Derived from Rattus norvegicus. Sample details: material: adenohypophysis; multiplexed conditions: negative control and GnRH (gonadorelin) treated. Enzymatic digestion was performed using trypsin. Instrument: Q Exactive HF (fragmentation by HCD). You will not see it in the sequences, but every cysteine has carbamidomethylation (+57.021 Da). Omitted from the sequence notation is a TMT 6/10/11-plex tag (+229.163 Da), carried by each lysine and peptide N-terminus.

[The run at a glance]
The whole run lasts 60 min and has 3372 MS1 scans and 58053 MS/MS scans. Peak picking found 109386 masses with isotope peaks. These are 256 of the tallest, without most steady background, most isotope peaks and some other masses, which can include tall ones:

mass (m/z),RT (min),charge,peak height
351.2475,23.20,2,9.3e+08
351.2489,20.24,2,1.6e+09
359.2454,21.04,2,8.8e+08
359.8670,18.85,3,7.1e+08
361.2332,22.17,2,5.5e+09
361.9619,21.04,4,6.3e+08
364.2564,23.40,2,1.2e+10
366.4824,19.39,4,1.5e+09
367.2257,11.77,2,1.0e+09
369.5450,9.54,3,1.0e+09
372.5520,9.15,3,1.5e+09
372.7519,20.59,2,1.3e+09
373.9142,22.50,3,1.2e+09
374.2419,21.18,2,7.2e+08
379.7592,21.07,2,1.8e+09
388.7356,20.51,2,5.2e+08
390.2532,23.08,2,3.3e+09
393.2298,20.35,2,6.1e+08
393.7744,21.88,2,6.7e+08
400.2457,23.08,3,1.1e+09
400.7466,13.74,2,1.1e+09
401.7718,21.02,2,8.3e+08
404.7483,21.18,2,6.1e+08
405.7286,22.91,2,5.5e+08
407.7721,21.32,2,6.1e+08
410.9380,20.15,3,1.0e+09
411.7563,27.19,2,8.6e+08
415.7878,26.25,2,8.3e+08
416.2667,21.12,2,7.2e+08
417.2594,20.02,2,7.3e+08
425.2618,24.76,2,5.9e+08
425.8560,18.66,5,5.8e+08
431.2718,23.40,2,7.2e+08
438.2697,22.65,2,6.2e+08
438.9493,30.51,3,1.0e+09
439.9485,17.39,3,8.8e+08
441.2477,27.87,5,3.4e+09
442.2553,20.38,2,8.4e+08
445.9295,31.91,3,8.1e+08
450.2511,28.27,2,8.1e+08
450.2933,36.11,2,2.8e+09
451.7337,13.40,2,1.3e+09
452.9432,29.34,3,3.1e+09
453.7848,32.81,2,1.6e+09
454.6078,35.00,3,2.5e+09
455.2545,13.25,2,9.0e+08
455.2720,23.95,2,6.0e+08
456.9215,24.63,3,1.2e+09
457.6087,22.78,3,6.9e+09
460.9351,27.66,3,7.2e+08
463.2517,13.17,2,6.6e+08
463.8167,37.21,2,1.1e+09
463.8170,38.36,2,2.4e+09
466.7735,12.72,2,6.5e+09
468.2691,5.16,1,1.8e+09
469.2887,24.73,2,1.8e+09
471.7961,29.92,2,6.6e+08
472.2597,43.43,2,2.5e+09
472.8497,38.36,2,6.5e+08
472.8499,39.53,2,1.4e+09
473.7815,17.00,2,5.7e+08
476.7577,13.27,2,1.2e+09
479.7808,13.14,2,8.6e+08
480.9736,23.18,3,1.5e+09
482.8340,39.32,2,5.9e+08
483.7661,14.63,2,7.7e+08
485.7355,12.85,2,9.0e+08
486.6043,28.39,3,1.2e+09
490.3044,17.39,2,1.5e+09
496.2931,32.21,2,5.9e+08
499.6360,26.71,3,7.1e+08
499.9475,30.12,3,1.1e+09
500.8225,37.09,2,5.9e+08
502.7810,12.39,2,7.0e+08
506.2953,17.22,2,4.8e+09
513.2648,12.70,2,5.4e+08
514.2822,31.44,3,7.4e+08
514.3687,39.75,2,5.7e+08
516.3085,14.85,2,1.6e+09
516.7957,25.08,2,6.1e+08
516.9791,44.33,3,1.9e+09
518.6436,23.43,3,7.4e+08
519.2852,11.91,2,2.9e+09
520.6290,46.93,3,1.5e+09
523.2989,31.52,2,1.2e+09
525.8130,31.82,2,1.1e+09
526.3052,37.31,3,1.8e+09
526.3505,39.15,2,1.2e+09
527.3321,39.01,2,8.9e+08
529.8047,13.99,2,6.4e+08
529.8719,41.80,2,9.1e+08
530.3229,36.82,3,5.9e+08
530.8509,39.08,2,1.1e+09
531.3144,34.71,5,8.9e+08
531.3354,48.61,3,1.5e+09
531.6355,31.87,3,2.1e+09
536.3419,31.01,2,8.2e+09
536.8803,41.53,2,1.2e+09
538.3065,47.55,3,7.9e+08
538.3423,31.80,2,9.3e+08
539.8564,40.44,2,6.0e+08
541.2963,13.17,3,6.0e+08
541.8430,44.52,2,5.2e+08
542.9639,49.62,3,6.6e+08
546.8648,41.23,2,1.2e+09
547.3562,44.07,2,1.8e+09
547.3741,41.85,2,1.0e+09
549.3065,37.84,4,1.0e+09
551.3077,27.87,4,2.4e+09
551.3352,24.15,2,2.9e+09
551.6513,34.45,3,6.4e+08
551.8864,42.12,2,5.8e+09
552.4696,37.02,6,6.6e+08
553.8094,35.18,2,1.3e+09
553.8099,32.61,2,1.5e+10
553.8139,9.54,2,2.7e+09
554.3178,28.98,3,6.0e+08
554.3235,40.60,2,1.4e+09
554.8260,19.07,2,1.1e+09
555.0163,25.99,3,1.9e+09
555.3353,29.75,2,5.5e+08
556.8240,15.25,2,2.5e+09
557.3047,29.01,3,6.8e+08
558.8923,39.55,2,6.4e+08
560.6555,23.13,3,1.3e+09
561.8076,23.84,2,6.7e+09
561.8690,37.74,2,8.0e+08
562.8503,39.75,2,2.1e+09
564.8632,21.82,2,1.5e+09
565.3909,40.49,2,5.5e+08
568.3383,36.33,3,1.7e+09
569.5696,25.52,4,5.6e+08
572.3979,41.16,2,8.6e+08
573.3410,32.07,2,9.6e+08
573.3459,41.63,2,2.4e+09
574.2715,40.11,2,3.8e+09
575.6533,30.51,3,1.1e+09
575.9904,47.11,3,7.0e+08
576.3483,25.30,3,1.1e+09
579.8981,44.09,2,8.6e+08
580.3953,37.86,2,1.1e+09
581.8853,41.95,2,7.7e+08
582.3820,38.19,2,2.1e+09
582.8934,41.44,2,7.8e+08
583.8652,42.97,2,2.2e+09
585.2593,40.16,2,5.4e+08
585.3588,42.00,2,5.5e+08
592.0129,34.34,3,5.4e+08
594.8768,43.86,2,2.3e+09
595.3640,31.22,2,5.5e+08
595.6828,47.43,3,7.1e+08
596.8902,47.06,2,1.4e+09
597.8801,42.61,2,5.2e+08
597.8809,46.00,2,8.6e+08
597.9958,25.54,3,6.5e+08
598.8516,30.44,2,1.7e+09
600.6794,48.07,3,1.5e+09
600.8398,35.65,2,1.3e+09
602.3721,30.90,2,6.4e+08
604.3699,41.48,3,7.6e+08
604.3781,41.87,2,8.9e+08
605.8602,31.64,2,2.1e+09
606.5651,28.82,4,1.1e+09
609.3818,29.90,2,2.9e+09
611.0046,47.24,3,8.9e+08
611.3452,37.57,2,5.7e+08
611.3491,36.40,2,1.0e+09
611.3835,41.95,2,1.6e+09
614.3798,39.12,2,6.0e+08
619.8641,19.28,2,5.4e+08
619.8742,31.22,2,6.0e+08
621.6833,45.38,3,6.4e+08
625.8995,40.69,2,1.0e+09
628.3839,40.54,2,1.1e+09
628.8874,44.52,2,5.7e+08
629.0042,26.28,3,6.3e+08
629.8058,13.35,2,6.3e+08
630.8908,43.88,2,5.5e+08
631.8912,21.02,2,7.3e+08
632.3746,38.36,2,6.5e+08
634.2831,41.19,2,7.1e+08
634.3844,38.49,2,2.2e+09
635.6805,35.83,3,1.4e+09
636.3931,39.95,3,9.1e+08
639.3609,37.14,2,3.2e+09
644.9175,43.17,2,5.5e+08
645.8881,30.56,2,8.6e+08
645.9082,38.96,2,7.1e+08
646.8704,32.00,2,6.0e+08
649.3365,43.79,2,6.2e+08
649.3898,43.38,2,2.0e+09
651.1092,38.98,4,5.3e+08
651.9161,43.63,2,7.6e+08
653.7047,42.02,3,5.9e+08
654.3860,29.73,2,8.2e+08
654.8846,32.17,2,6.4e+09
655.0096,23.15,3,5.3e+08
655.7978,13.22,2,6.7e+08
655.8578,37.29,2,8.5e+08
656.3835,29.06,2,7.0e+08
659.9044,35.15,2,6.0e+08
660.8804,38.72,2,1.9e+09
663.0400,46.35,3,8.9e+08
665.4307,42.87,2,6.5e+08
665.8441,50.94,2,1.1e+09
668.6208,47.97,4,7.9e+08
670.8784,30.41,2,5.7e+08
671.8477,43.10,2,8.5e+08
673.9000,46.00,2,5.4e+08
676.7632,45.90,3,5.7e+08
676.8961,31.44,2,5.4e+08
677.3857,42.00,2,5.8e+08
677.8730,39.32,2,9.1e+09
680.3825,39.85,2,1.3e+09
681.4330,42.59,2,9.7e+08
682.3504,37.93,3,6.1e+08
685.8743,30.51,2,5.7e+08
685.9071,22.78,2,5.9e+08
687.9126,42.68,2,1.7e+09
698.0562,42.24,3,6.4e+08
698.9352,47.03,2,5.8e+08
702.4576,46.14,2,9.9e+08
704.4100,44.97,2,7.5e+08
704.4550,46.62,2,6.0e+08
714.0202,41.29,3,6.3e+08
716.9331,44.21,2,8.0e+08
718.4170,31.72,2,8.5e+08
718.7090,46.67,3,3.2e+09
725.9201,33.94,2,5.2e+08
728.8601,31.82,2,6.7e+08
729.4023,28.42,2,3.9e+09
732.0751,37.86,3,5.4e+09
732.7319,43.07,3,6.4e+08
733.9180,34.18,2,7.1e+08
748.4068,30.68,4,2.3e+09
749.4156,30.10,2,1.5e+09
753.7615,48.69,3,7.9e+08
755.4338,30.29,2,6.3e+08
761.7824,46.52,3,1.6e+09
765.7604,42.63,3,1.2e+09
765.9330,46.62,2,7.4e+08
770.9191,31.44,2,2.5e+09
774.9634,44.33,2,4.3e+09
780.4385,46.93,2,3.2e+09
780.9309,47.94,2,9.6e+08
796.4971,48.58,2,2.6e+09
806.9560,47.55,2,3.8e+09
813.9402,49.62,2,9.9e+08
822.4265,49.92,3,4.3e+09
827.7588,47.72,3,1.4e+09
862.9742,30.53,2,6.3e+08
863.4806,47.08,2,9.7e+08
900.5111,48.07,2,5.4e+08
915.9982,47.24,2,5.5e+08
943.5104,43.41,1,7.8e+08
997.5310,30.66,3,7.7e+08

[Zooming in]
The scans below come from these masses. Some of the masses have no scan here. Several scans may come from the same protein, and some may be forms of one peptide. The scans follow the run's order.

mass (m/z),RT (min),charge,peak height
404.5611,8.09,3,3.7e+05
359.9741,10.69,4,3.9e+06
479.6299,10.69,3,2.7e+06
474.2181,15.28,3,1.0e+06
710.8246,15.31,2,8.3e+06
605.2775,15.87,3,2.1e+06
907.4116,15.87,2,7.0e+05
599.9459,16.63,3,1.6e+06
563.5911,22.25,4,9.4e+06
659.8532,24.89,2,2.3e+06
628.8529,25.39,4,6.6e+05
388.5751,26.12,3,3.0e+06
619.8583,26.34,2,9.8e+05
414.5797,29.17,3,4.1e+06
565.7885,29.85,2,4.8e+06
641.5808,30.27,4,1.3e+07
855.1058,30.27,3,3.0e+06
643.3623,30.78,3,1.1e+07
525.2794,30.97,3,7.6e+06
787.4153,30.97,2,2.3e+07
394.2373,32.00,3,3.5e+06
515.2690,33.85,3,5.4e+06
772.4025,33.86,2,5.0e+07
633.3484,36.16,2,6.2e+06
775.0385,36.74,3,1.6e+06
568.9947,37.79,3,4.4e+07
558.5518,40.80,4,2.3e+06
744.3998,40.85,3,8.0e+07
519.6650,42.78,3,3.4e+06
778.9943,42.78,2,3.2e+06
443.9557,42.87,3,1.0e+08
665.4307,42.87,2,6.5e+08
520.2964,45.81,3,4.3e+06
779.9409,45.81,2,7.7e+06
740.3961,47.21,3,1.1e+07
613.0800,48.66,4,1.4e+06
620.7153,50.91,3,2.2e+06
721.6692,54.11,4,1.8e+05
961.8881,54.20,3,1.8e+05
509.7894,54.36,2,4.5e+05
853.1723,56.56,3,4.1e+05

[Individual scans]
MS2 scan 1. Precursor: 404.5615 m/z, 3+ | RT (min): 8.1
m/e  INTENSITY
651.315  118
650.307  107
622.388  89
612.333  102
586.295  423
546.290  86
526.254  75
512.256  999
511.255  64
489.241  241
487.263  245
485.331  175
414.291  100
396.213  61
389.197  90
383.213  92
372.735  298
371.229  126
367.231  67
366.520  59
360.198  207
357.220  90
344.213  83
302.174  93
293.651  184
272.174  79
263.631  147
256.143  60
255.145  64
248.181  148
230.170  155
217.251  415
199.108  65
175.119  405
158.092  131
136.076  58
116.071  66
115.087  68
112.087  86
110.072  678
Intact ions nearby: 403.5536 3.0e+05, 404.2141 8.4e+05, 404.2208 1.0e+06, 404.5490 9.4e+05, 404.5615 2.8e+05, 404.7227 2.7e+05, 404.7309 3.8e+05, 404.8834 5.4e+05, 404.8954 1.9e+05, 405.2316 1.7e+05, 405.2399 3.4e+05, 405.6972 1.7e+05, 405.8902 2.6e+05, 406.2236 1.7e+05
Proposed peptide: HSGTISQPR
Probability correct: 0.99
From: Ribosomal protein S6 kinase related (Bltp2, F1LSX1)
Ion assignments:
110.072 → Imm-H
175.119 → y(1)
487.263 → y(4)
230.170 → cleaved tag
158.092 → y(1)-17
612.333 → b(4)
302.174 → internal TIS
112.087 → Imm-R-17
272.174 → y(2)
367.231 → b(1)
255.145 → y(2)-17
256.143 → b(3)^2

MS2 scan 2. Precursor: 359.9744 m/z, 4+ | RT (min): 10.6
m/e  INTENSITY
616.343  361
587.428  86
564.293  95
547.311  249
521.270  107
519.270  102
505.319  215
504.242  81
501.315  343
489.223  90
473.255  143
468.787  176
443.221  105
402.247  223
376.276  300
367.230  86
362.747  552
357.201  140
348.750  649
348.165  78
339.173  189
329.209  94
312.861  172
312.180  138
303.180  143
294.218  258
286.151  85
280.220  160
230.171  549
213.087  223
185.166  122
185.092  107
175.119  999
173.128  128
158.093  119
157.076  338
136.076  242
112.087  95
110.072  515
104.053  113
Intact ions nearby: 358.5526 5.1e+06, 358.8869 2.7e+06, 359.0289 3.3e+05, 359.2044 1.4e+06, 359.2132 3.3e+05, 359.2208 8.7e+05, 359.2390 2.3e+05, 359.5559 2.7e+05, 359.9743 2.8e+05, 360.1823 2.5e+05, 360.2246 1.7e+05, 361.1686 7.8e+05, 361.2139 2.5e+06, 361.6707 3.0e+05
Proposed peptide: KHPDVVQR
Probability correct: 0.99
From: RNA polymerase III subunit E (Polr3e, D3ZP45)
Ion assignments:
175.119 → y(1)
362.747 → b(2)^2
230.171 → cleaved tag
110.072 → Imm-H
616.343 → y(5)
501.315 → y(4)
294.218 → b(1)^2
213.087 → internal PD
402.247 → y(3)
468.787 → b(4)^2
312.861 → b(4)^3
303.180 → y(2)
357.201 → y(6)^2
158.093 → y(1)-17
185.092 → internal PD-28
112.087 → Imm-R-17
587.428 → b(1)
286.151 → y(2)-17

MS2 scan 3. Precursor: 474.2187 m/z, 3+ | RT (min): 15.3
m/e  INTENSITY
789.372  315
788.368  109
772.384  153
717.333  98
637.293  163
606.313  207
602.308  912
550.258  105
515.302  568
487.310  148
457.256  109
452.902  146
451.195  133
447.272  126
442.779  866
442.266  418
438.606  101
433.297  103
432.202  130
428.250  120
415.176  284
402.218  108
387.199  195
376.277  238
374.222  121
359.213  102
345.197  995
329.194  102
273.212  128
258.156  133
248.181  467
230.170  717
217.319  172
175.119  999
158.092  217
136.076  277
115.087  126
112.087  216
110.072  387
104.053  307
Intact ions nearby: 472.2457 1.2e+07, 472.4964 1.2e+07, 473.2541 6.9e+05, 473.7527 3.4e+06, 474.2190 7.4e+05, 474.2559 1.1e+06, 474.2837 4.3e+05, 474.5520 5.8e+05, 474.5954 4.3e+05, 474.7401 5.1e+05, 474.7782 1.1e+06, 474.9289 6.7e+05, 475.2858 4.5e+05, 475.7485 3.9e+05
Proposed peptide: SGTMNSYEM[Oxidation]R
Probability correct: 0.90
From: Calpain-2 catalytic subunit (Capn2, Q07009)
Ion assignments:
175.119 → y(1)
230.170 → cleaved tag
789.372 → b(6)-18
104.053 → Imm-M
136.076 → Imm-Y
158.092 → y(1)-17
112.087 → Imm-R-17
606.313 → b(4)
387.199 → y(3)-64
637.293 → y(5)-64
451.195 → y(3)
258.156 → y(2)-64
447.272 → a(3)
374.222 → b(2)
457.256 → b(3)-18

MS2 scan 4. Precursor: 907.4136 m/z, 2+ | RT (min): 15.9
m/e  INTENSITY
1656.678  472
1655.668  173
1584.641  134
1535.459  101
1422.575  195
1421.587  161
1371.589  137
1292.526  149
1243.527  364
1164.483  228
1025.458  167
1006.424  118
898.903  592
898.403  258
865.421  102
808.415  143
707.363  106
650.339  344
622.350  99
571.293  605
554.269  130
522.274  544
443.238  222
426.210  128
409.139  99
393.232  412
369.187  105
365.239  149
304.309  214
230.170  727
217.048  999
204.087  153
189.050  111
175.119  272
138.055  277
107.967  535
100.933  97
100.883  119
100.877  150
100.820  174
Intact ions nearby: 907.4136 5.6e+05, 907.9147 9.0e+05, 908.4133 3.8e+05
Proposed peptide: YEQGTGCW[Dioxidation]QGPNR
Probability correct: 0.90
From: Glucosidase 2 subunit beta (Prkcsh, F7EM53)
Ion assignments:
230.170 → cleaved tag
571.293 → y(5)
898.903 → p-17^2
522.274 → b(2)
393.232 → b(1)
1243.527 → b(8)
650.339 → b(3)
175.119 → y(1)
898.403 → p-18^2
1164.483 → y(10)
443.238 → y(4)
1025.458 → b(7)
1421.587 → y(12)
365.239 → a(1)
1292.526 → y(11)
808.415 → b(5)
1371.589 → b(9)
554.269 → y(5)-17
426.210 → y(4)-17
1006.424 → y(8)
707.363 → b(4)
369.187 → y(3)-17
865.421 → b(6)
622.350 → a(3)

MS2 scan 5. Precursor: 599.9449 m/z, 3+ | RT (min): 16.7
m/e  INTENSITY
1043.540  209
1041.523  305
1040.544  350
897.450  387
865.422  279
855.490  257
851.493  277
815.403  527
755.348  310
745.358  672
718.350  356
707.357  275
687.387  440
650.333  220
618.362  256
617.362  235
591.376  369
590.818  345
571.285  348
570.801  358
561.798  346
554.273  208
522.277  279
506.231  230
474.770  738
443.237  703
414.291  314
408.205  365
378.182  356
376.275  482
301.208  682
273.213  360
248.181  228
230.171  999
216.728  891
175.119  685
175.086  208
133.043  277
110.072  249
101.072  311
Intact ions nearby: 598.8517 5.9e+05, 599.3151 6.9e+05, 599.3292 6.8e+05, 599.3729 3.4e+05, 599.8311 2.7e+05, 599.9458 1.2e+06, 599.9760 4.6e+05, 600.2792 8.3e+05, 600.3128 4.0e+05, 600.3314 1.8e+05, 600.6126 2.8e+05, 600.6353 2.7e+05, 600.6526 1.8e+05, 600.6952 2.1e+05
Relative to scan 4, the neutral mass is about 16.00 Da lighter. Shared peaks include scan 4's b(2), b(3), b(4), b(6), y(1), y(4) and y(5).
Proposed peptide: YEQGTGCW[Oxidation]QGPNR
Probability correct: 0.90
From: Glucosidase 2 subunit beta (Prkcsh, F7EM53)
Ion assignments:
230.171 → cleaved tag
443.237 → y(4)
175.119 → y(1)
571.285 → y(5)
101.072 → Imm-Q
865.422 → b(6)
522.277 → b(2)
133.043 → Imm-C(cam)
707.357 → b(4)
650.333 → b(3)
554.273 → y(5)-17

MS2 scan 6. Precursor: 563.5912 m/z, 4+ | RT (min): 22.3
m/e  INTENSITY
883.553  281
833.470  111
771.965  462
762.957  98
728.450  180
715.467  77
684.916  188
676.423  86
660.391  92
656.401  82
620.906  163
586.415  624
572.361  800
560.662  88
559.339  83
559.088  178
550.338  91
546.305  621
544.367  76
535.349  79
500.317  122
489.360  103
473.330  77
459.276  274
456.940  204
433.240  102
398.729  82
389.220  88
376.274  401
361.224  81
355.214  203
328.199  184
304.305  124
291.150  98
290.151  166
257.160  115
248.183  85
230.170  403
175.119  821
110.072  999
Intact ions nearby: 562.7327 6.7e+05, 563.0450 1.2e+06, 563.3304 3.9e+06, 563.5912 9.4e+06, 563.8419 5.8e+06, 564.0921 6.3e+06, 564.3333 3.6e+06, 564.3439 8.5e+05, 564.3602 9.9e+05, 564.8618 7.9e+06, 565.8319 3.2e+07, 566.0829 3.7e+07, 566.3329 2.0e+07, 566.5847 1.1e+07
Proposed peptide: GTALHSSQKPAEPIK
Probability correct: 0.99
From: non-specific serine/threonine protein kinase (Stk25, A0A8I5ZQ80)
Ion assignments:
110.072 → Imm-H
572.361 → b(4)
586.415 → y(3)
771.965 → y(10)^2
230.170 → cleaved tag
376.274 → y(1)
883.553 → y(6)
459.276 → b(3)
456.940 → b(9)^3
355.214 → b(5)^2
728.450 → y(9)^2
559.088 → p-18^4
620.906 → y(7)^2
833.470 → b(12)^2
489.360 → y(2)
433.240 → b(7)-18^2
762.957 → y(10)-18^2
660.391 → internal SSQK
560.662 → y(11)^3
676.423 → y(8)-17^2
559.339 → p-17^4
398.729 → b(6)^2
544.367 → a(4)

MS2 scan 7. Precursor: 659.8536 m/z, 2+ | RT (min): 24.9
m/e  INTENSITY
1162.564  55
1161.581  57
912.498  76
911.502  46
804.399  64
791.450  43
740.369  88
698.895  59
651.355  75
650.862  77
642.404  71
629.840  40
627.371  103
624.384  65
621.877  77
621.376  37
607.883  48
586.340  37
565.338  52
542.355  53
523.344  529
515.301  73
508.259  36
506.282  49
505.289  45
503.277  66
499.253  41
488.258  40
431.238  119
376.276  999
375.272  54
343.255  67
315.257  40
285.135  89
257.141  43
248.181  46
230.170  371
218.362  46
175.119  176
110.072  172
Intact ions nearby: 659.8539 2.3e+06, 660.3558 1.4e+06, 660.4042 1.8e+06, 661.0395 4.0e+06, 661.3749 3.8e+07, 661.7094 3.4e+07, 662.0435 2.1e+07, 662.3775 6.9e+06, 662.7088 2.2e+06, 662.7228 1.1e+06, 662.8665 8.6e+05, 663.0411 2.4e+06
Proposed peptide: GLDYLHSER
Probability correct: 0.90
From: non-specific serine/threonine protein kinase (Stk25, A0A8I5ZQ80)
Ion assignments:
230.170 → cleaved tag
175.119 → y(1)
110.072 → Imm-H
515.301 → b(3)
804.399 → y(6)
791.450 → b(5)

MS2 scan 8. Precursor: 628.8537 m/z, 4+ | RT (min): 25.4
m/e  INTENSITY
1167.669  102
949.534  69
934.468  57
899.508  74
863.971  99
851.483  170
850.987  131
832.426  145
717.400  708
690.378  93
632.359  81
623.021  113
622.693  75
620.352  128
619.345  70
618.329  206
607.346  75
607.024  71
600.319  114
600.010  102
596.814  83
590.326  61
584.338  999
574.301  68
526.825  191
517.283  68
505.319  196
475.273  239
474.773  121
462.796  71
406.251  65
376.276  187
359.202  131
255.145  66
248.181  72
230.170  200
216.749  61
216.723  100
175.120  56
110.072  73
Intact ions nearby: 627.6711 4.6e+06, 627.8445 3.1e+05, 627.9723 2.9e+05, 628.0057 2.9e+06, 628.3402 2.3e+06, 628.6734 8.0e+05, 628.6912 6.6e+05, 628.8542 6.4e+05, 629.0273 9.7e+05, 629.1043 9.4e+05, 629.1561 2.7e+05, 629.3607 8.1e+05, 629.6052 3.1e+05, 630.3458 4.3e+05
Proposed peptide: ADTTPPPSQSKPEDNLK
Probability correct: 0.90
From: Similar to mutated in bladder cancer 1 (Predicted) (Ccdc112, A6IWV3)
Ion assignments:
618.329 → b(4)
230.170 → cleaved tag
376.276 → y(1)
851.483 → y(11)^2 iso1
850.987 → y(11)^2
600.319 → b(4)-18
600.010 → y(12)^3
632.359 → y(13)^3
899.508 → y(12)^2
517.283 → b(3)

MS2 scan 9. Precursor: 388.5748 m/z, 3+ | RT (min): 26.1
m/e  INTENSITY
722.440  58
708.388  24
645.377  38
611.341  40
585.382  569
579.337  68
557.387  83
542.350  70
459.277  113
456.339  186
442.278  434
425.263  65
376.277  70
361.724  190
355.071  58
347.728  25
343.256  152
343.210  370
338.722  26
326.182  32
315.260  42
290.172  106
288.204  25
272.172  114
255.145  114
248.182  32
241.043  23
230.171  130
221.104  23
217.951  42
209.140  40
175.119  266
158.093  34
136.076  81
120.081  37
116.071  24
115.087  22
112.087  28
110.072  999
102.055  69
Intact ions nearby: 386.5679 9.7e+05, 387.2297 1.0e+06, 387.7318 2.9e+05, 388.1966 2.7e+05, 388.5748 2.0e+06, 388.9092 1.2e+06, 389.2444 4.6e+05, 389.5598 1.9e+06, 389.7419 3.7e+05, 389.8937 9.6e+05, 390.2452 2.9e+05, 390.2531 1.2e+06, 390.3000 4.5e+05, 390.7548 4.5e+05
Proposed peptide: LLEHVAPR
Probability correct: 0.99
From: Signal-induced proliferation-associated protein 1 (Sipa1, Q6I7S1)
Ion assignments:
110.072 → Imm-H
585.382 → b(3)
442.278 → y(4)
343.210 → y(3)
175.119 → y(1)
361.724 → b(4)^2
456.339 → b(2)
343.256 → b(1)
230.171 → cleaved tag
255.145 → y(2)-17
272.172 → y(2)
290.172 → y(5)^2
557.387 → a(3)
102.055 → Imm-E
579.337 → y(5)
722.440 → b(4)
315.260 → a(1)
158.093 → y(1)-17
326.182 → y(3)-17
112.087 → Imm-R-17

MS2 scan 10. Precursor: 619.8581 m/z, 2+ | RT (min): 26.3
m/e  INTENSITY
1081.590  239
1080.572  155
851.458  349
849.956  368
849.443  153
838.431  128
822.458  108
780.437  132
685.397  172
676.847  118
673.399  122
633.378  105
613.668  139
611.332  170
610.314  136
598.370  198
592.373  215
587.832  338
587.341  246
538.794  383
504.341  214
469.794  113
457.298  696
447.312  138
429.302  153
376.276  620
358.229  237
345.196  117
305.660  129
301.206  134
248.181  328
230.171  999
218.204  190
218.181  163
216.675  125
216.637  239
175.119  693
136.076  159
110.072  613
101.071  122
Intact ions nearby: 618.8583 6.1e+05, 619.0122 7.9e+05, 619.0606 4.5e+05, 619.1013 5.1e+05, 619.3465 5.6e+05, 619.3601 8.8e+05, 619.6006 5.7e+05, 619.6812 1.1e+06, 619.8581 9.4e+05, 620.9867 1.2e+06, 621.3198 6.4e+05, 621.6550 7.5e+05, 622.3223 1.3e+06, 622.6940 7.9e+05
Proposed peptide: DVQLHLER
Probability correct: 0.70
Alternatives: FSAAEGAK - 0.05
Another sequence also explains some of the peaks.
From: Transcription initiation factor TFIID subunit 12 (Taf12, A0A0G2JZ70), if the peptide is right
Ion assignments (best match):
230.171 → cleaved tag
175.119 → y(1)
110.072 → Imm-H
685.397 → b(4)
611.332 → p-17^2
101.071 → Imm-Q
345.196 → b(1)
822.458 → b(5)

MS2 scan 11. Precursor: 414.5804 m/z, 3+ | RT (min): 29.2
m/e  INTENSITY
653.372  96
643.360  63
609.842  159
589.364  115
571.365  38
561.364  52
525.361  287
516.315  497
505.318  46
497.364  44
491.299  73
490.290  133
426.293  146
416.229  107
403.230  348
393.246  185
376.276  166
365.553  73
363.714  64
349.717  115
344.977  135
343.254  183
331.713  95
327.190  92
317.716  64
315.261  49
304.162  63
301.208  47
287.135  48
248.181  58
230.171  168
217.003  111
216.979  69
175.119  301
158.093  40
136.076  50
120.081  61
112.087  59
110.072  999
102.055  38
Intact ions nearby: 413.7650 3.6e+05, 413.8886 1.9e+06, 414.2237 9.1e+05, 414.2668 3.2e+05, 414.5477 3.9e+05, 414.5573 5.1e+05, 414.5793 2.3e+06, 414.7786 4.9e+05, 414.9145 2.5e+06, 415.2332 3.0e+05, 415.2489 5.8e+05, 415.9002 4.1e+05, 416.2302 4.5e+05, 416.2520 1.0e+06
Proposed peptide: LM[Oxidation]VHLVER
Probability correct: 0.99
From: non-specific serine/threonine protein kinase (Stk25, A0A8I5ZQ80)
Ion assignments:
110.072 → Imm-H
516.315 → y(4)
403.230 → y(3)
175.119 → y(1)
525.361 → b(3)-64
393.246 → p-64^3
343.254 → b(1)
230.171 → cleaved tag
426.293 → b(2)-64
490.290 → b(2)
589.364 → b(3)
653.372 → y(5)
327.190 → y(5)^2
363.714 → b(4)^2
304.162 → y(2)
112.087 → Imm-R-17
561.364 → a(3)
315.261 → a(1)
287.135 → y(2)-17
158.093 → y(1)-17
102.055 → Imm-E

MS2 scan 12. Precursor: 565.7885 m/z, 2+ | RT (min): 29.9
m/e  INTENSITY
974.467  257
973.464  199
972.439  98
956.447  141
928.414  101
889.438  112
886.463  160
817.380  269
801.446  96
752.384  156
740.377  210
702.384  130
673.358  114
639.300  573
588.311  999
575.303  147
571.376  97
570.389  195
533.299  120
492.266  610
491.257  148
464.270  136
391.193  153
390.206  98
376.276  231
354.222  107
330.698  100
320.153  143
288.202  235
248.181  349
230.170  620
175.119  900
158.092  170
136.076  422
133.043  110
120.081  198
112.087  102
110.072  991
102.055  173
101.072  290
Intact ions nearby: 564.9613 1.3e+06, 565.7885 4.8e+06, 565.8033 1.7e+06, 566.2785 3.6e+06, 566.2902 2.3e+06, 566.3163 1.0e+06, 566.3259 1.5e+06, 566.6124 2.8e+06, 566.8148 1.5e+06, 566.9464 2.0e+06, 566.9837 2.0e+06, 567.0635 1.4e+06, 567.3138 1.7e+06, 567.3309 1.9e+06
Proposed peptide: SFFESER
Probability correct: 0.85
From: Aldehyde oxidase 1 (Aox1, Q9Z0U5)
Ion assignments:
175.119 → y(1)
230.170 → cleaved tag
740.377 → b(4)
120.081 → Imm-F
102.055 → Imm-E
158.092 → y(1)-17
391.193 → y(3)
956.447 → b(6)
464.270 → b(2)
112.087 → Imm-R-17

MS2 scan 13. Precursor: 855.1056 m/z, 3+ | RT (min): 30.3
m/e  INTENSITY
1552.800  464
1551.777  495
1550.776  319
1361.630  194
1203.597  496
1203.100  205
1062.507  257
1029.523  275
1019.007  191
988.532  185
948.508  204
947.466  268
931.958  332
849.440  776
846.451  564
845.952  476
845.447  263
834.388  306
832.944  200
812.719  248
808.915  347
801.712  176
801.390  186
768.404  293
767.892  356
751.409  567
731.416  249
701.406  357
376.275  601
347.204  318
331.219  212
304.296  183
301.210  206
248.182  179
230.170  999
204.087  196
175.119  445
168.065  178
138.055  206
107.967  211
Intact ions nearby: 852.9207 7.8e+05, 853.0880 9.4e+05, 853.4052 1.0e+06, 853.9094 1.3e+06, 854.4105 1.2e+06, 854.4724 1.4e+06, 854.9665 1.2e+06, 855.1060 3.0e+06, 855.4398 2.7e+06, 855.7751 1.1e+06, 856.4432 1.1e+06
Proposed peptide: SLGVDMDDKDNAHYAVQAR
Probability correct: 0.90
From: a variant or close relative of GTP-binding protein 4 (Gtpbp4, Q99P77)
Ion assignments:
230.170 → cleaved tag
849.440 → p-17^3
751.409 → y(11)^2
175.119 → y(1)
701.406 → b(5)
767.892 → b(10)^2
808.915 → y(12)^2
931.958 → y(14)^2
1029.523 → y(9)
947.466 → b(7)
1062.507 → b(8)

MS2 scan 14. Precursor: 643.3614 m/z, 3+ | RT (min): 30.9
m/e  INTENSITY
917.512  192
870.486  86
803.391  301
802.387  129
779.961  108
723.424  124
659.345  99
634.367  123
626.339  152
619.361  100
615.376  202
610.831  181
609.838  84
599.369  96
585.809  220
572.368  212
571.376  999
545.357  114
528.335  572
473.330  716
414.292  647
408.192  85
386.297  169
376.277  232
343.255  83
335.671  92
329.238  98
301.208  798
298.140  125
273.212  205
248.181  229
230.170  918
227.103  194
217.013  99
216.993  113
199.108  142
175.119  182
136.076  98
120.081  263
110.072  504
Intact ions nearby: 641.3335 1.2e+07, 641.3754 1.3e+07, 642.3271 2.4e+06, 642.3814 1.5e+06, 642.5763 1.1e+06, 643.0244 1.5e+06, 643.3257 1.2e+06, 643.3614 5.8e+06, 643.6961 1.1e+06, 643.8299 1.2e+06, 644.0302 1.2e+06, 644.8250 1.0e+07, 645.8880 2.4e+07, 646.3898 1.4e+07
Proposed peptide: VYAALGNHDFHPK as its M+1 isotope
Probability correct: 0.85
From: Acid sphingomyelinase-like phosphodiesterase (Smpdl3b, Q4V7D9)
Ion assignments:
230.170 → cleaved tag
473.330 → y(2)
110.072 → Imm-H
120.081 → Imm-F
376.277 → y(1)
585.809 → b(9)^2
659.345 → b(10)^2
136.076 → Imm-Y
329.238 → b(1)

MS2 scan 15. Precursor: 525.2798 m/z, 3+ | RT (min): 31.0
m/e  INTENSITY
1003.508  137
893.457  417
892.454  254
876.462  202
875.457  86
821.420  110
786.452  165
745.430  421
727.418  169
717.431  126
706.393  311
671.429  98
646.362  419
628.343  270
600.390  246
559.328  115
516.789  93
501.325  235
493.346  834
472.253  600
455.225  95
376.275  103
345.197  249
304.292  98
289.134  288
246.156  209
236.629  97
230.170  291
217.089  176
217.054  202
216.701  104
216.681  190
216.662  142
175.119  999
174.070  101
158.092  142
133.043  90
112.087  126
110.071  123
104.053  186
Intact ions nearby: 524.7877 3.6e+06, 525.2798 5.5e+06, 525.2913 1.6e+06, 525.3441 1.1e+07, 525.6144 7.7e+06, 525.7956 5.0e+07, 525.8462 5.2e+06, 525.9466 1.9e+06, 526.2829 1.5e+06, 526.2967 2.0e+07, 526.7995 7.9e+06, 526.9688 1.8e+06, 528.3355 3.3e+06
Proposed peptide: LGTVADCGVPEAR
Probability correct: 0.99
From: Succinate-semialdehyde dehydrogenase, mitochondrial (Aldh5a1, P51650)
Ion assignments:
175.119 → y(1)
472.253 → y(4)
230.170 → cleaved tag
628.343 → y(6)
600.390 → b(4)
501.325 → b(3)
246.156 → y(2)
786.452 → b(6)
158.092 → y(1)-17
1003.508 → b(8)
112.087 → Imm-R-17
671.429 → b(5)
236.629 → y(4)^2
455.225 → y(4)-17
133.043 → Imm-C(cam)
Probably co-isolated: DLTSVMR, charge 2, m/z 525.80; its peaks: b(3) 559.328, b(4) 646.362, y(6) 706.393, b(5) 745.430

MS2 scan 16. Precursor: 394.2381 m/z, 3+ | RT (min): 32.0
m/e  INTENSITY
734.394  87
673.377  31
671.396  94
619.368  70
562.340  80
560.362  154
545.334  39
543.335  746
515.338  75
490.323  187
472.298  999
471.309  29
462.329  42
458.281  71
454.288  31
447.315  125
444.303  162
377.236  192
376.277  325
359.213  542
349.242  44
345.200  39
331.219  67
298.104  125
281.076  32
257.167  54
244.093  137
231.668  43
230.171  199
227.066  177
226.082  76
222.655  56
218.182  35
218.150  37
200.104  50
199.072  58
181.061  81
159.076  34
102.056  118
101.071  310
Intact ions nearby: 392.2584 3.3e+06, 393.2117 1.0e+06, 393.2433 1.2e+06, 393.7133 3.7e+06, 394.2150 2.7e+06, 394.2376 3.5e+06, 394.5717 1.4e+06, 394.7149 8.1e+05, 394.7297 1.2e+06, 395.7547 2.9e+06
Proposed peptide: no peptide assigned

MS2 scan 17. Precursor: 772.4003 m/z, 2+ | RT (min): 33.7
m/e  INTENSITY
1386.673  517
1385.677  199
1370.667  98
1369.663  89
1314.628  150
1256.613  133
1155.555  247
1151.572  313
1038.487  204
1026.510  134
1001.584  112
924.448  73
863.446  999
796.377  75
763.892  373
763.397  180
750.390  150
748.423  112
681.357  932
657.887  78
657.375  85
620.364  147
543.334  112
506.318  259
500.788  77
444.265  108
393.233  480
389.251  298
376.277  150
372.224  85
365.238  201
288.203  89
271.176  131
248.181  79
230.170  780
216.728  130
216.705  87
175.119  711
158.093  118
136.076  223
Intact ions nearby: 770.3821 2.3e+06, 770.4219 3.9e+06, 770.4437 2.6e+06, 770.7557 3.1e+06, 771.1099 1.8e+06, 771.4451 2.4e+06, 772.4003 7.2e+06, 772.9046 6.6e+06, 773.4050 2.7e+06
Proposed peptide: YLNQDYETLR
Probability correct: 0.99
From: Calpain-2 catalytic subunit (Capn2, Q07009)
Ion assignments:
863.446 → b(5)
681.357 → y(5)
230.170 → cleaved tag
175.119 → y(1)
393.233 → b(1)
763.892 → p-17^2
1151.572 → y(9)
389.251 → y(3)
506.318 → b(2)
1155.555 → b(7)
136.076 → Imm-Y
1038.487 → y(8)
365.238 → a(1)
763.397 → p-18^2
620.364 → b(3)
1026.510 → b(6)
1256.613 → b(8)
271.176 → y(2)-17
158.093 → y(1)-17
748.423 → b(4)
288.203 → y(2)
372.224 → y(3)-17
796.377 → y(6)
924.448 → y(7)

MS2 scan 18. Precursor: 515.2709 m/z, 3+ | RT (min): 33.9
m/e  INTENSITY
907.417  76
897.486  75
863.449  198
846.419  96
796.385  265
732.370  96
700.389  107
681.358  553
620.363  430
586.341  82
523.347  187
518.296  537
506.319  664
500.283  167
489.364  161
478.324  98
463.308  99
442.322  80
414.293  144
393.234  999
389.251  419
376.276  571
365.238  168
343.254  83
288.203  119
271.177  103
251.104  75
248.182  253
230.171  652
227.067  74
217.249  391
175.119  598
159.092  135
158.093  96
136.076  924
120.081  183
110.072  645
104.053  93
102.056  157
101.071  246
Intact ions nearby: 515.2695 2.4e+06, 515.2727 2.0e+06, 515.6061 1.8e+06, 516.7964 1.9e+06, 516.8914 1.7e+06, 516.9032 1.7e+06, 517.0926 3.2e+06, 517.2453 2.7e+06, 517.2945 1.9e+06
Same neutral mass as scan 17, in a different charge state and at about the same time. Recurring here: scan 17's b(2), b(3), b(5), y(1), y(2), y(3), y(5) and y(6).
Proposed peptide: YLNQDYETLR
Probability correct: 0.99
From: Calpain-2 catalytic subunit (Capn2, Q07009)
Ion assignments:
393.234 → b(1)
136.076 → Imm-Y
506.319 → b(2)
230.171 → cleaved tag
175.119 → y(1)
681.358 → y(5)
518.296 → y(4)
620.363 → b(3)
389.251 → y(3)
796.385 → y(6)
101.071 → Imm-Q
863.449 → b(5)
365.238 → a(1)
500.283 → y(4)-18
102.056 → Imm-E
288.203 → y(2)
271.177 → y(2)-17
478.324 → a(2)
846.419 → b(5)-17
158.093 → y(1)-17
907.417 → y(7)-17

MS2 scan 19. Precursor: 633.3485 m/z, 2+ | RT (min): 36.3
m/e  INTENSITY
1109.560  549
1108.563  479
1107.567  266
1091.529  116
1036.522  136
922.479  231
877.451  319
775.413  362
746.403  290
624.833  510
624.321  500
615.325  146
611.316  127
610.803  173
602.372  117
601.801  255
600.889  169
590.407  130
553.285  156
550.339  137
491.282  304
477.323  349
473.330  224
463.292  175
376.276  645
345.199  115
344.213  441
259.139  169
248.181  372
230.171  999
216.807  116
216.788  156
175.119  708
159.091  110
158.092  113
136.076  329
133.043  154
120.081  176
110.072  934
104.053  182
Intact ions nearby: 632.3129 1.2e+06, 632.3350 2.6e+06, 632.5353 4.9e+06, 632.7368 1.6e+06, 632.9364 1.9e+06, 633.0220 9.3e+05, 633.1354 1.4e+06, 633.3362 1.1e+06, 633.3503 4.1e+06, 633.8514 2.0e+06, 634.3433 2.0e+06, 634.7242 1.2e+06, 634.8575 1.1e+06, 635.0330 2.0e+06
Proposed peptide: NFPSAMITR
Probability correct: 0.99
From: Succinate-semialdehyde dehydrogenase, mitochondrial (Aldh5a1, P51650)
Ion assignments:
230.171 → cleaved tag
175.119 → y(1)
624.833 → p-17^2
344.213 → b(1)
775.413 → y(7)
877.451 → b(6)
491.282 → b(2)
746.403 → b(5)
922.479 → y(8)
104.053 → Imm-M
120.081 → Imm-F
259.139 → y(2)-17
158.092 → y(1)-17

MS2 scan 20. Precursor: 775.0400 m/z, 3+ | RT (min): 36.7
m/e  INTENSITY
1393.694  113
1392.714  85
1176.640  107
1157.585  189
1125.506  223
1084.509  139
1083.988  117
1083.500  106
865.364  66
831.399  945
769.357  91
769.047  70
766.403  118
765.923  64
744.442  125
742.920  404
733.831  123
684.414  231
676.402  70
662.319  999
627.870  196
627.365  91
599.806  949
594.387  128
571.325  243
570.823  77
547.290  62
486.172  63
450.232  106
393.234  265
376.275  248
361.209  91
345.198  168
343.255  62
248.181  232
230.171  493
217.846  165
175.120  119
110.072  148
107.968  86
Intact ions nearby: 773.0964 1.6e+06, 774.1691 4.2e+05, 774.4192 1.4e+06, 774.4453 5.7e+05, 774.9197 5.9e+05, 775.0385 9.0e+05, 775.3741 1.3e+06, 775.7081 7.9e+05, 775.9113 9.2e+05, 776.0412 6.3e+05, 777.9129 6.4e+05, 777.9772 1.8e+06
Proposed peptide: MWDPHNDPNAQGDAFK plus a sodium ion in place of a proton (+21.982 Da), site not determined
Probability correct: 0.40
From: U1 small nuclear ribonucleoprotein 70 kDa (Snrnp70, F7FIU1), if the peptide is right
Ion assignments:
662.319 → b(3)
599.806 → y(9)^2
831.399 → y(13)^2
230.171 → cleaved tag
376.275 → y(1)
1125.506 → b(7)
110.072 → Imm-H
594.387 → y(3)
361.209 → b(1)
769.357 → p-17^3
865.364 → b(13)^2
547.290 → b(2)

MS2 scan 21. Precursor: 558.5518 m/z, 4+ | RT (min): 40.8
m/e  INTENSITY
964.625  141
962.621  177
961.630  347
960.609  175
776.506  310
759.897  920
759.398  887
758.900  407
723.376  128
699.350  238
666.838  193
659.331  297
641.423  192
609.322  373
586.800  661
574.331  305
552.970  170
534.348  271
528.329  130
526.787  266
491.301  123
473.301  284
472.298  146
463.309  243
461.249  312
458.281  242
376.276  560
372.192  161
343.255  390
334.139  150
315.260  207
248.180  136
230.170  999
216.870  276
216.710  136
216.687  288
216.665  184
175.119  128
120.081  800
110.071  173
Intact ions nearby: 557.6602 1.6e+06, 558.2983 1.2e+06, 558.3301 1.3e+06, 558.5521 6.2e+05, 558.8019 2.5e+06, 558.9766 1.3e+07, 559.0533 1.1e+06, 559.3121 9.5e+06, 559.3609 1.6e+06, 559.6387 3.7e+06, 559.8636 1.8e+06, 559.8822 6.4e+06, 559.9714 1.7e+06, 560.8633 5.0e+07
Proposed peptide: RPTEICADPQFIIGGATR
Probability correct: 0.90
From: Calpain-2 catalytic subunit (Capn2, Q07009)
Ion assignments:
230.170 → cleaved tag
759.897 → y(14)^2
120.081 → Imm-F
586.800 → b(8)^2
461.249 → y(5)
574.331 → y(6)
699.350 → b(10)^2
175.119 → y(1)

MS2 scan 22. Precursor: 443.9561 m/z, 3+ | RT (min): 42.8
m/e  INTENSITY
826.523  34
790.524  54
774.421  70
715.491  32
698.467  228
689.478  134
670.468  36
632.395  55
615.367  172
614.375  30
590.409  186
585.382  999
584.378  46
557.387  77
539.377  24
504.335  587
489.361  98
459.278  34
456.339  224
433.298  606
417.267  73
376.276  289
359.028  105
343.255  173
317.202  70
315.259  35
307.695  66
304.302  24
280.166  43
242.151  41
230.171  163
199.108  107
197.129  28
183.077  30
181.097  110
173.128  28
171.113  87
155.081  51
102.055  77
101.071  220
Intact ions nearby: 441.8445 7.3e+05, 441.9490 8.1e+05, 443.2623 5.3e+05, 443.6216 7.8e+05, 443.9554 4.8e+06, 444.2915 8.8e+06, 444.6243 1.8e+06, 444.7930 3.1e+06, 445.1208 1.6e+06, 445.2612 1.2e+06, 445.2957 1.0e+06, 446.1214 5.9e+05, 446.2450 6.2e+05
Proposed peptide: LLELQAGK
Probability correct: 0.99
From: Glucosidase 2 subunit beta (Prkcsh, F7EM53)
Ion assignments:
585.382 → b(3)
433.298 → y(2)
504.335 → y(3)
376.276 → y(1)
698.467 → b(4)
456.339 → b(2)
101.071 → Imm-Q
343.255 → b(1)
615.367 → y(4)-17
230.171 → cleaved tag
557.387 → a(3)
102.055 → Imm-E
632.395 → y(4)
242.151 → internal LQ
670.468 → a(4)
315.259 → a(1)
826.523 → b(5)

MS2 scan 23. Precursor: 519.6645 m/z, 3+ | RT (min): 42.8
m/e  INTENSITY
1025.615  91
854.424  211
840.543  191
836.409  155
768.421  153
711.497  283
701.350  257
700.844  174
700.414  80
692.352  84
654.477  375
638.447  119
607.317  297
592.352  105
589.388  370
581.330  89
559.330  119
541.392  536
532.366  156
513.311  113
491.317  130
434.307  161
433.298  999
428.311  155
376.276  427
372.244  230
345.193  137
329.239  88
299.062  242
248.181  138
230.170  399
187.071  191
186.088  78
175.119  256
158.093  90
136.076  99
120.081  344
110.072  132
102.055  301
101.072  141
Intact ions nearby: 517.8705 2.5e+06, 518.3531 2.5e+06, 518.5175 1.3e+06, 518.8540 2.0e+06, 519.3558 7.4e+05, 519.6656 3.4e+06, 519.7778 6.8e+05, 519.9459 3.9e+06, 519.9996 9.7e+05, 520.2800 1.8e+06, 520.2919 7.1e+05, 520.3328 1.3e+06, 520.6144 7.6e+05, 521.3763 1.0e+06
Proposed peptide: VVLIGEQGVGK
Probability correct: 0.99
From: GTP-binding protein (Gem, A0A9K3Y811)
Ion assignments:
433.298 → y(2)
541.392 → b(3)
376.276 → y(1)
230.170 → cleaved tag
654.477 → b(4)
589.388 → y(4)
102.055 → Imm-E
711.497 → b(5)
840.543 → b(6)
187.071 → internal GE
532.366 → y(3)
428.311 → b(2)
101.072 → Imm-Q
1025.615 → b(8)
158.093 → internal QG-28
329.239 → b(1)
700.414 → y(5)-17
186.088 → internal QG

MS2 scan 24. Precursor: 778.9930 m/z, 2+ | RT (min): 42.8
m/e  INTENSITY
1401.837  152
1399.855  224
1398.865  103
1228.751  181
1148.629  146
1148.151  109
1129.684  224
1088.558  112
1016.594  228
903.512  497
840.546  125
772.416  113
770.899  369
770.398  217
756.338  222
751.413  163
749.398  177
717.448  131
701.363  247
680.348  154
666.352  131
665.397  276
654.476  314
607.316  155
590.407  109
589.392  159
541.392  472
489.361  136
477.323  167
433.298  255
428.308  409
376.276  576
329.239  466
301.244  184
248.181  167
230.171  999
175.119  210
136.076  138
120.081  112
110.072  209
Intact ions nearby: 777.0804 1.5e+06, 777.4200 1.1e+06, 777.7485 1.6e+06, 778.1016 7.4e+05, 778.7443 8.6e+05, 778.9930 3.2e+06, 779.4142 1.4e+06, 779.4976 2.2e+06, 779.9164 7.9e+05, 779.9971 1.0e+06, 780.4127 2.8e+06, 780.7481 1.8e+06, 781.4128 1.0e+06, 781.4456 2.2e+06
Same neutral mass as scan 23, at another charge and at about the same time. Shared peaks include that scan's b(1), b(2), b(3), b(4), b(6), y(1), y(2) and y(4).
Proposed peptide: VVLIGEQGVGK
Probability correct: 0.99
From: GTP-binding protein (Gem, A0A9K3Y811)
Ion assignments:
230.171 → cleaved tag
376.276 → y(1)
903.512 → y(7)
541.392 → b(3)
329.239 → b(1)
428.308 → b(2)
654.476 → b(4)
433.298 → y(2)
1016.594 → y(8)
1129.684 → y(9)
301.244 → a(1)
1228.751 → y(10)
589.392 → y(4)
717.448 → y(5)
840.546 → b(6)

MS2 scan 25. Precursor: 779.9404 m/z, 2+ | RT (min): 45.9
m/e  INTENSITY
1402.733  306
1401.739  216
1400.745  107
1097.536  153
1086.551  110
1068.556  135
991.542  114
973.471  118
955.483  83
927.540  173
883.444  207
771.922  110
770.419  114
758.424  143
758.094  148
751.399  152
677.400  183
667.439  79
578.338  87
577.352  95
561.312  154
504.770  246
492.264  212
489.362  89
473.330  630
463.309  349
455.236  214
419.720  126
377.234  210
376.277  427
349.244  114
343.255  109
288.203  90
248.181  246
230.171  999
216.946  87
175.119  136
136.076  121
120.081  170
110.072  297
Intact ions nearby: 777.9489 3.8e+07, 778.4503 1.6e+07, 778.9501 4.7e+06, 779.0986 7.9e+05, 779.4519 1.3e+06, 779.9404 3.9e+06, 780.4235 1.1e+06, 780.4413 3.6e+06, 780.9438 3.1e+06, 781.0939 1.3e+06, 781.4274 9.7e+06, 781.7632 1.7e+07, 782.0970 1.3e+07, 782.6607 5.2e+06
Proposed peptide: FFCTTSIPK
Probability correct: 0.99
From: C2 calcium-dependent domain containing 5 (C2cd5, A0ABK0LND7)
Ion assignments:
230.171 → cleaved tag
473.330 → y(2)
376.277 → y(1)
120.081 → Imm-F
973.471 → b(6)
349.244 → a(1)
1086.551 → b(7)

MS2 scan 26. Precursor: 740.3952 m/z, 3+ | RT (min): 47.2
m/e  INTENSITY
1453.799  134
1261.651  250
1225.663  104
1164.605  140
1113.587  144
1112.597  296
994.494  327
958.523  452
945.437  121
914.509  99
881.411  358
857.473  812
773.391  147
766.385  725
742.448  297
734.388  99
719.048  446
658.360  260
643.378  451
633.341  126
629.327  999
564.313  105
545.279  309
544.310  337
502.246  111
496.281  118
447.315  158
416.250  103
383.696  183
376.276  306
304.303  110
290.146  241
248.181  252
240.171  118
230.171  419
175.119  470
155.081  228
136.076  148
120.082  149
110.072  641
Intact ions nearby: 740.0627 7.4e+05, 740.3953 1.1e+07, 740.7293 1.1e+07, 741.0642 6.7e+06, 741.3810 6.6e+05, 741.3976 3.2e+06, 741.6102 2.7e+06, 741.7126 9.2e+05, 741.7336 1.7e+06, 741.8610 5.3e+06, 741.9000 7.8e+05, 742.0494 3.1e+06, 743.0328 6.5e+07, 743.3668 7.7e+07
Proposed peptide: WQVVDTPGILDHPLEDR
Probability correct: 0.99
From: GTP-binding protein 4 (Gtpbp4, Q99P77)
Ion assignments:
629.327 → y(5)
857.473 → b(5)
766.385 → y(6)
110.072 → Imm-H
175.119 → y(1)
958.523 → b(6)
643.378 → b(3)
230.171 → cleaved tag
881.411 → y(7)
544.310 → b(2)
994.494 → y(8)
742.448 → b(4)
1112.597 → b(8)
1261.651 → y(11)
290.146 → y(2)
155.081 → internal PG
383.696 → y(6)^2
1164.605 → y(10)
1453.799 → b(11)
496.281 → internal PGILD
416.250 → b(1)
734.388 → p-18^3

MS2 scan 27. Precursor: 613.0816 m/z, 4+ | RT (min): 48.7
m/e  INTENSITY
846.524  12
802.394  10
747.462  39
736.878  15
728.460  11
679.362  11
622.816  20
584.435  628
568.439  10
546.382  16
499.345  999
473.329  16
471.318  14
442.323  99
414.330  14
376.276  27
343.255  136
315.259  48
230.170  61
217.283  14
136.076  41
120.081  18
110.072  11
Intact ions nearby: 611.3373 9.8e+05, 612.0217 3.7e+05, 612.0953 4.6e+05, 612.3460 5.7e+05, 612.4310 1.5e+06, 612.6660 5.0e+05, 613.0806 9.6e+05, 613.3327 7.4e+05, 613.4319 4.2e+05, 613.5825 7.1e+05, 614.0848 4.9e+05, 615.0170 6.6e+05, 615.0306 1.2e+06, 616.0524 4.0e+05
Proposed peptide: AAVLYVMDLSEQCGHGLK
Probability correct: 0.90
From: GTP-binding protein 4 (Gtpbp4, Q99P77)
Ion assignments:
230.170 → cleaved tag
136.076 → Imm-Y
747.462 → b(5)
376.276 → y(1)
622.816 → y(9)^2
546.382 → y(3)
736.878 → y(11)^2
471.318 → b(3)
846.524 → b(6)
110.072 → Imm-H
679.362 → y(10)^2
802.394 → y(12)^2

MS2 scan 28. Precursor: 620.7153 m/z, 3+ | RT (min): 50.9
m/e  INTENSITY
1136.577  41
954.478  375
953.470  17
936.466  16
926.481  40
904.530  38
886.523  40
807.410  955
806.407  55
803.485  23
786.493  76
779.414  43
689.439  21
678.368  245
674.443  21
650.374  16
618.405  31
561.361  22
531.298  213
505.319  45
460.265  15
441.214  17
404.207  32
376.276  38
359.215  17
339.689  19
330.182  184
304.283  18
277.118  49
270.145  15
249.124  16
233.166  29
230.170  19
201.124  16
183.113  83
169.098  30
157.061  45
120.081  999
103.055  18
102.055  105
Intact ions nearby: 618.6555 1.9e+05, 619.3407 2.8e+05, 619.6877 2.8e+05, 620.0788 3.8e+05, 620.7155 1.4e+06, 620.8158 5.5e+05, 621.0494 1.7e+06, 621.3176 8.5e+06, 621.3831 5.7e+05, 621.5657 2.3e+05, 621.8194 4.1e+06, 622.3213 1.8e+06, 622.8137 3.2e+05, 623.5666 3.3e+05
Proposed peptide: ALFLETVAPAIEK
Probability correct: 0.99
From: Large ribosomal subunit protein mL41 (Mrpl41, Q5BJX1)
Ion assignments:
120.081 → Imm-F
102.055 → Imm-E
786.493 → y(5)
505.319 → y(2)
886.523 → b(6)-18
376.276 → y(1)
904.530 → b(6)
618.405 → y(3)
803.485 → b(5)
561.361 → b(3)
674.443 → b(4)
689.439 → y(4)
230.170 → cleaved tag

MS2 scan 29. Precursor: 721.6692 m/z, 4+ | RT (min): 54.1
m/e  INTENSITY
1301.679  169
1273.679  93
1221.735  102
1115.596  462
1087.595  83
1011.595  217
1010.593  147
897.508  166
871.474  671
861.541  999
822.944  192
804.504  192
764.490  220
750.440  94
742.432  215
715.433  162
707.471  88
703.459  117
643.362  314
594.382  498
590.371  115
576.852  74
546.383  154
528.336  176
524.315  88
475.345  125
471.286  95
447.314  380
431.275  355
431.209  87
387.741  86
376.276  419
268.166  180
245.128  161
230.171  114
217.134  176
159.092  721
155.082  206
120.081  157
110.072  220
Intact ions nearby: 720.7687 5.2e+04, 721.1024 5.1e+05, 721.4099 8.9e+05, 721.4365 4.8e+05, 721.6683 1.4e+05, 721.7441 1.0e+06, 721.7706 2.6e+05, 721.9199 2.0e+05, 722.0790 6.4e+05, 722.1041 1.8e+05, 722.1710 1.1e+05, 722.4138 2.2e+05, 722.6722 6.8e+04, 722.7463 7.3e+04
Proposed peptide: QDPEAVTPLDHLVPVVLGPMGLK
Probability correct: 0.60
From: Caspase-9 (Casp9, A0A9K3Y7W8), if the peptide is right
Ion assignments:
871.474 → b(14)^2
376.276 → y(1)
110.072 → Imm-H
822.944 → b(13)^2
546.383 → y(3)
230.171 → cleaved tag
387.741 → y(5)^2

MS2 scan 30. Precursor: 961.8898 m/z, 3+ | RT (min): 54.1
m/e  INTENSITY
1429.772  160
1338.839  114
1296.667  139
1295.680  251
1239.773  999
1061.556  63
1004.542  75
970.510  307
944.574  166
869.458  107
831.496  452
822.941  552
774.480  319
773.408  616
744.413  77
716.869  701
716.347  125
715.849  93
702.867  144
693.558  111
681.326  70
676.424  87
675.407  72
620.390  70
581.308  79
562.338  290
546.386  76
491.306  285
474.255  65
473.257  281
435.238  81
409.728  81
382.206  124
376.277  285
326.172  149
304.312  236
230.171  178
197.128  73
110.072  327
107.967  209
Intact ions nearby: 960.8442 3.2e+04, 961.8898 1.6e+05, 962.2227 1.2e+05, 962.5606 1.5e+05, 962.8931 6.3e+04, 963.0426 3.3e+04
Proposed peptide: QDPEAVTPLDHLVPVVLGPMGLK
Probability correct: 0.99
From: Caspase-9 (Casp9, A0A9K3Y7W8)
Ion assignments:
1239.773 → y(10)
716.869 → b(11)^2
773.408 → b(12)^2
822.941 → b(13)^2
831.496 → y(6)
110.072 → Imm-H
774.480 → y(5)
970.510 → b(7)
376.277 → y(1)
473.257 → b(2)
1295.680 → b(10)
230.171 → cleaved tag
944.574 → y(7)
326.172 → internal PLD
1338.839 → y(11)
869.458 → b(6)
546.386 → y(3)
197.128 → internal VP
620.390 → y(10)^2

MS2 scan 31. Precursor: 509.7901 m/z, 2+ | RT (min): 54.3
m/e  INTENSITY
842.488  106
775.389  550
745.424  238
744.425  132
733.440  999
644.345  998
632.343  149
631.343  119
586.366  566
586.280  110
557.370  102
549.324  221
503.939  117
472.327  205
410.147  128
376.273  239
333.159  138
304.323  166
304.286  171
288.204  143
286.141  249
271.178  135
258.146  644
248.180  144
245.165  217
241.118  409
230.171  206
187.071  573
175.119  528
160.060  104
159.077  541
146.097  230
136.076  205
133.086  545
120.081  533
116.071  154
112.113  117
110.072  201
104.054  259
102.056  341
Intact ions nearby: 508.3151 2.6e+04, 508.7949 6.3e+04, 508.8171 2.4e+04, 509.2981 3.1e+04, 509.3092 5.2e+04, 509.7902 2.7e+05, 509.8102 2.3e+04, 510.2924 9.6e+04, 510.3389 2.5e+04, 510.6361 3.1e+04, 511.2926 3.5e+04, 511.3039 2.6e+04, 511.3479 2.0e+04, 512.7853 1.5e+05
Proposed peptide: unassigned

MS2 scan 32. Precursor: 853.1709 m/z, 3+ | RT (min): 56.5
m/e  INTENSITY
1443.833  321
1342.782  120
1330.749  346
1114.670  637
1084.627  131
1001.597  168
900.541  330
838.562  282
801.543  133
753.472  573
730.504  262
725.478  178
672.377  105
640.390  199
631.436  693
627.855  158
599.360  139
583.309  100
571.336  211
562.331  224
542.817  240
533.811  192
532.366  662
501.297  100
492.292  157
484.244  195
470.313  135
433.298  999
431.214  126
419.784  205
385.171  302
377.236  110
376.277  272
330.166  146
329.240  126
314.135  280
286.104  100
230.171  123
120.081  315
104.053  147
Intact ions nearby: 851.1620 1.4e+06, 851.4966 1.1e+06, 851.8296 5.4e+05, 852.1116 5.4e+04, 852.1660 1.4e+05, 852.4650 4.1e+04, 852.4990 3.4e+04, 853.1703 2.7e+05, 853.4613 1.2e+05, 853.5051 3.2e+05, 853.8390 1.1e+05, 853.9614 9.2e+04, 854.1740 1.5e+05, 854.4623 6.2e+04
Proposed peptide: VPDVLFTTIDLPTDAVVVGK
Probability correct: 0.99
From: C2 calcium-dependent domain containing 5 (C2cd5, A0ABK0LND7)
Ion assignments:
433.298 → y(2)
631.436 → y(4)
532.366 → y(3)
1114.670 → y(9)
753.472 → b(5)
1330.749 → b(10)
900.541 → b(6)
1443.833 → b(11)
120.081 → Imm-F
385.171 → internal PTDA
314.135 → internal PTD
376.277 → y(1)
730.504 → y(5)
640.390 → b(4)
484.244 → internal PTDAV
725.478 → a(5)
1001.597 → b(7)
330.166 → internal TID
801.543 → y(6)
1084.627 → b(8)-18
431.214 → internal TTID
329.240 → b(1)
230.171 → cleaved tag
1342.782 → y(11)
583.309 → internal PTDAVV

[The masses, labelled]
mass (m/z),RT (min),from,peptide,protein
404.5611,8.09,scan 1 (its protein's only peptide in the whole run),HSGTISQPR,Bltp2 (rests on one peptide)
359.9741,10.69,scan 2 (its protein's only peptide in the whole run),KHPDVVQR,Polr3e (rests on one peptide)
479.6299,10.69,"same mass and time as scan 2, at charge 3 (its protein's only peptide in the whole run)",KHPDVVQR,Polr3e (rests on one peptide)
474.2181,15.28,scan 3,SGTMNSYEM[Oxidation]R,Capn2
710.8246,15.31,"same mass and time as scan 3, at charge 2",SGTMNSYEM[Oxidation]R,Capn2
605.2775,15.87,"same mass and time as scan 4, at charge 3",YEQGTGCW[Dioxidation]QGPNR,Prkcsh
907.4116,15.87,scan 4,YEQGTGCW[Dioxidation]QGPNR,Prkcsh
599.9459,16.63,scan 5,YEQGTGCW[Oxidation]QGPNR,Prkcsh
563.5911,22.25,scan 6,GTALHSSQKPAEPIK,Stk25
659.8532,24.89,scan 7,GLDYLHSER,Stk25
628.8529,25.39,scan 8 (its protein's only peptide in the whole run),ADTTPPPSQSKPEDNLK,Ccdc112 (rests on one peptide)
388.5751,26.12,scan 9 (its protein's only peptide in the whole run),LLEHVAPR,Sipa1 (rests on one peptide)
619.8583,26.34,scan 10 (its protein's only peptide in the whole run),DVQLHLER (uncertain),"Taf12, if the peptide is right (rests on one peptide)"
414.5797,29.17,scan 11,LM[Oxidation]VHLVER,Stk25
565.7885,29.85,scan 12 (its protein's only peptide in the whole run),SFFESER,Aox1 (rests on one peptide)
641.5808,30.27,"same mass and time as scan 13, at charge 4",SLGVDMDDKDNAHYAVQAR,a variant or close relative of Gtpbp4
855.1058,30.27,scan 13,SLGVDMDDKDNAHYAVQAR,a variant or close relative of Gtpbp4
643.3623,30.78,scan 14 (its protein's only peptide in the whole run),VYAALGNHDFHPK as its M+1 isotope,Smpdl3b (rests on one peptide)
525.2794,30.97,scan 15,LGTVADCGVPEAR,Aldh5a1
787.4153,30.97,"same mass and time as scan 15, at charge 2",LGTVADCGVPEAR,Aldh5a1
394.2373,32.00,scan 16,unknown,-
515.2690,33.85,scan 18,YLNQDYETLR,Capn2
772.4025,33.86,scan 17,YLNQDYETLR,Capn2
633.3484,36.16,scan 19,NFPSAMITR,Aldh5a1
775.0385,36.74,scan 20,MWDPHNDPNAQGDAFK with a sodium ion in place of a proton (+21.982 Da) (unlocalised) (only a guess),"Snrnp70, if the peptide is right"
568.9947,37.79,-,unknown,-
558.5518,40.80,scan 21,RPTEICADPQFIIGGATR,Capn2
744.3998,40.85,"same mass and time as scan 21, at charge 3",RPTEICADPQFIIGGATR,Capn2
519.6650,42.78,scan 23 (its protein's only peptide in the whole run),VVLIGEQGVGK,Gem (rests on one peptide)
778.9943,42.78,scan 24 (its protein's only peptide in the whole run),VVLIGEQGVGK,Gem (rests on one peptide)
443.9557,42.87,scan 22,LLELQAGK,Prkcsh
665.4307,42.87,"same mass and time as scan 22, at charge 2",LLELQAGK,Prkcsh
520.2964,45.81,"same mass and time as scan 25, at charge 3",FFCTTSIPK,C2cd5
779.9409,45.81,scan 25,FFCTTSIPK,C2cd5
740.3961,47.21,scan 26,WQVVDTPGILDHPLEDR,Gtpbp4
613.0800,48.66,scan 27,AAVLYVMDLSEQCGHGLK,Gtpbp4
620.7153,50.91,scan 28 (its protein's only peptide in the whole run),ALFLETVAPAIEK,Mrpl41 (rests on one peptide)
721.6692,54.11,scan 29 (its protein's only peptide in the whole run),QDPEAVTPLDHLVPVVLGPMGLK (uncertain),"Casp9, if the peptide is right (rests on one peptide)"
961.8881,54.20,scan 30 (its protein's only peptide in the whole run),QDPEAVTPLDHLVPVVLGPMGLK,Casp9 (rests on one peptide)
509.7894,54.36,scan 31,unknown,-
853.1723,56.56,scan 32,VPDVLFTTIDLPTDAVVVGK,C2cd5

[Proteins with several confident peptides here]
- Scans 3, 17, 18 and 21: 3 peptides of Calpain-2 catalytic subunit (Capn2, Q07009). These scans cover residues 27-36, 77-94 and 619-628 of its 700 residues.
- Scans 4, 5 and 22: 2 peptides of Glucosidase 2 subunit beta (Prkcsh, F7EM53). These scans cover residues 158-165 and 462-474 of its 525 residues.
- Scans 6, 7 and 11: 3 peptides of non-specific serine/threonine protein kinase (Stk25, A0A8I5ZQ80). These scans cover residues 139-147, 348-362 and 416-423 of its 438 residues.
- Scans 13, 26 and 27: 3 peptides of GTP-binding protein 4 (Gtpbp4, Q99P77) or of its close relatives.
- Scans 15 and 19: 2 peptides of Succinate-semialdehyde dehydrogenase, mitochondrial (Aldh5a1, P51650). These scans cover residues 75-87 and 193-201 of its 523 residues.
- Scans 25 and 32: 2 peptides of C2 calcium-dependent domain containing 5 (C2cd5, A0ABK0LND7). These scans cover residues 146-154 and 553-572 of its 1111 residues.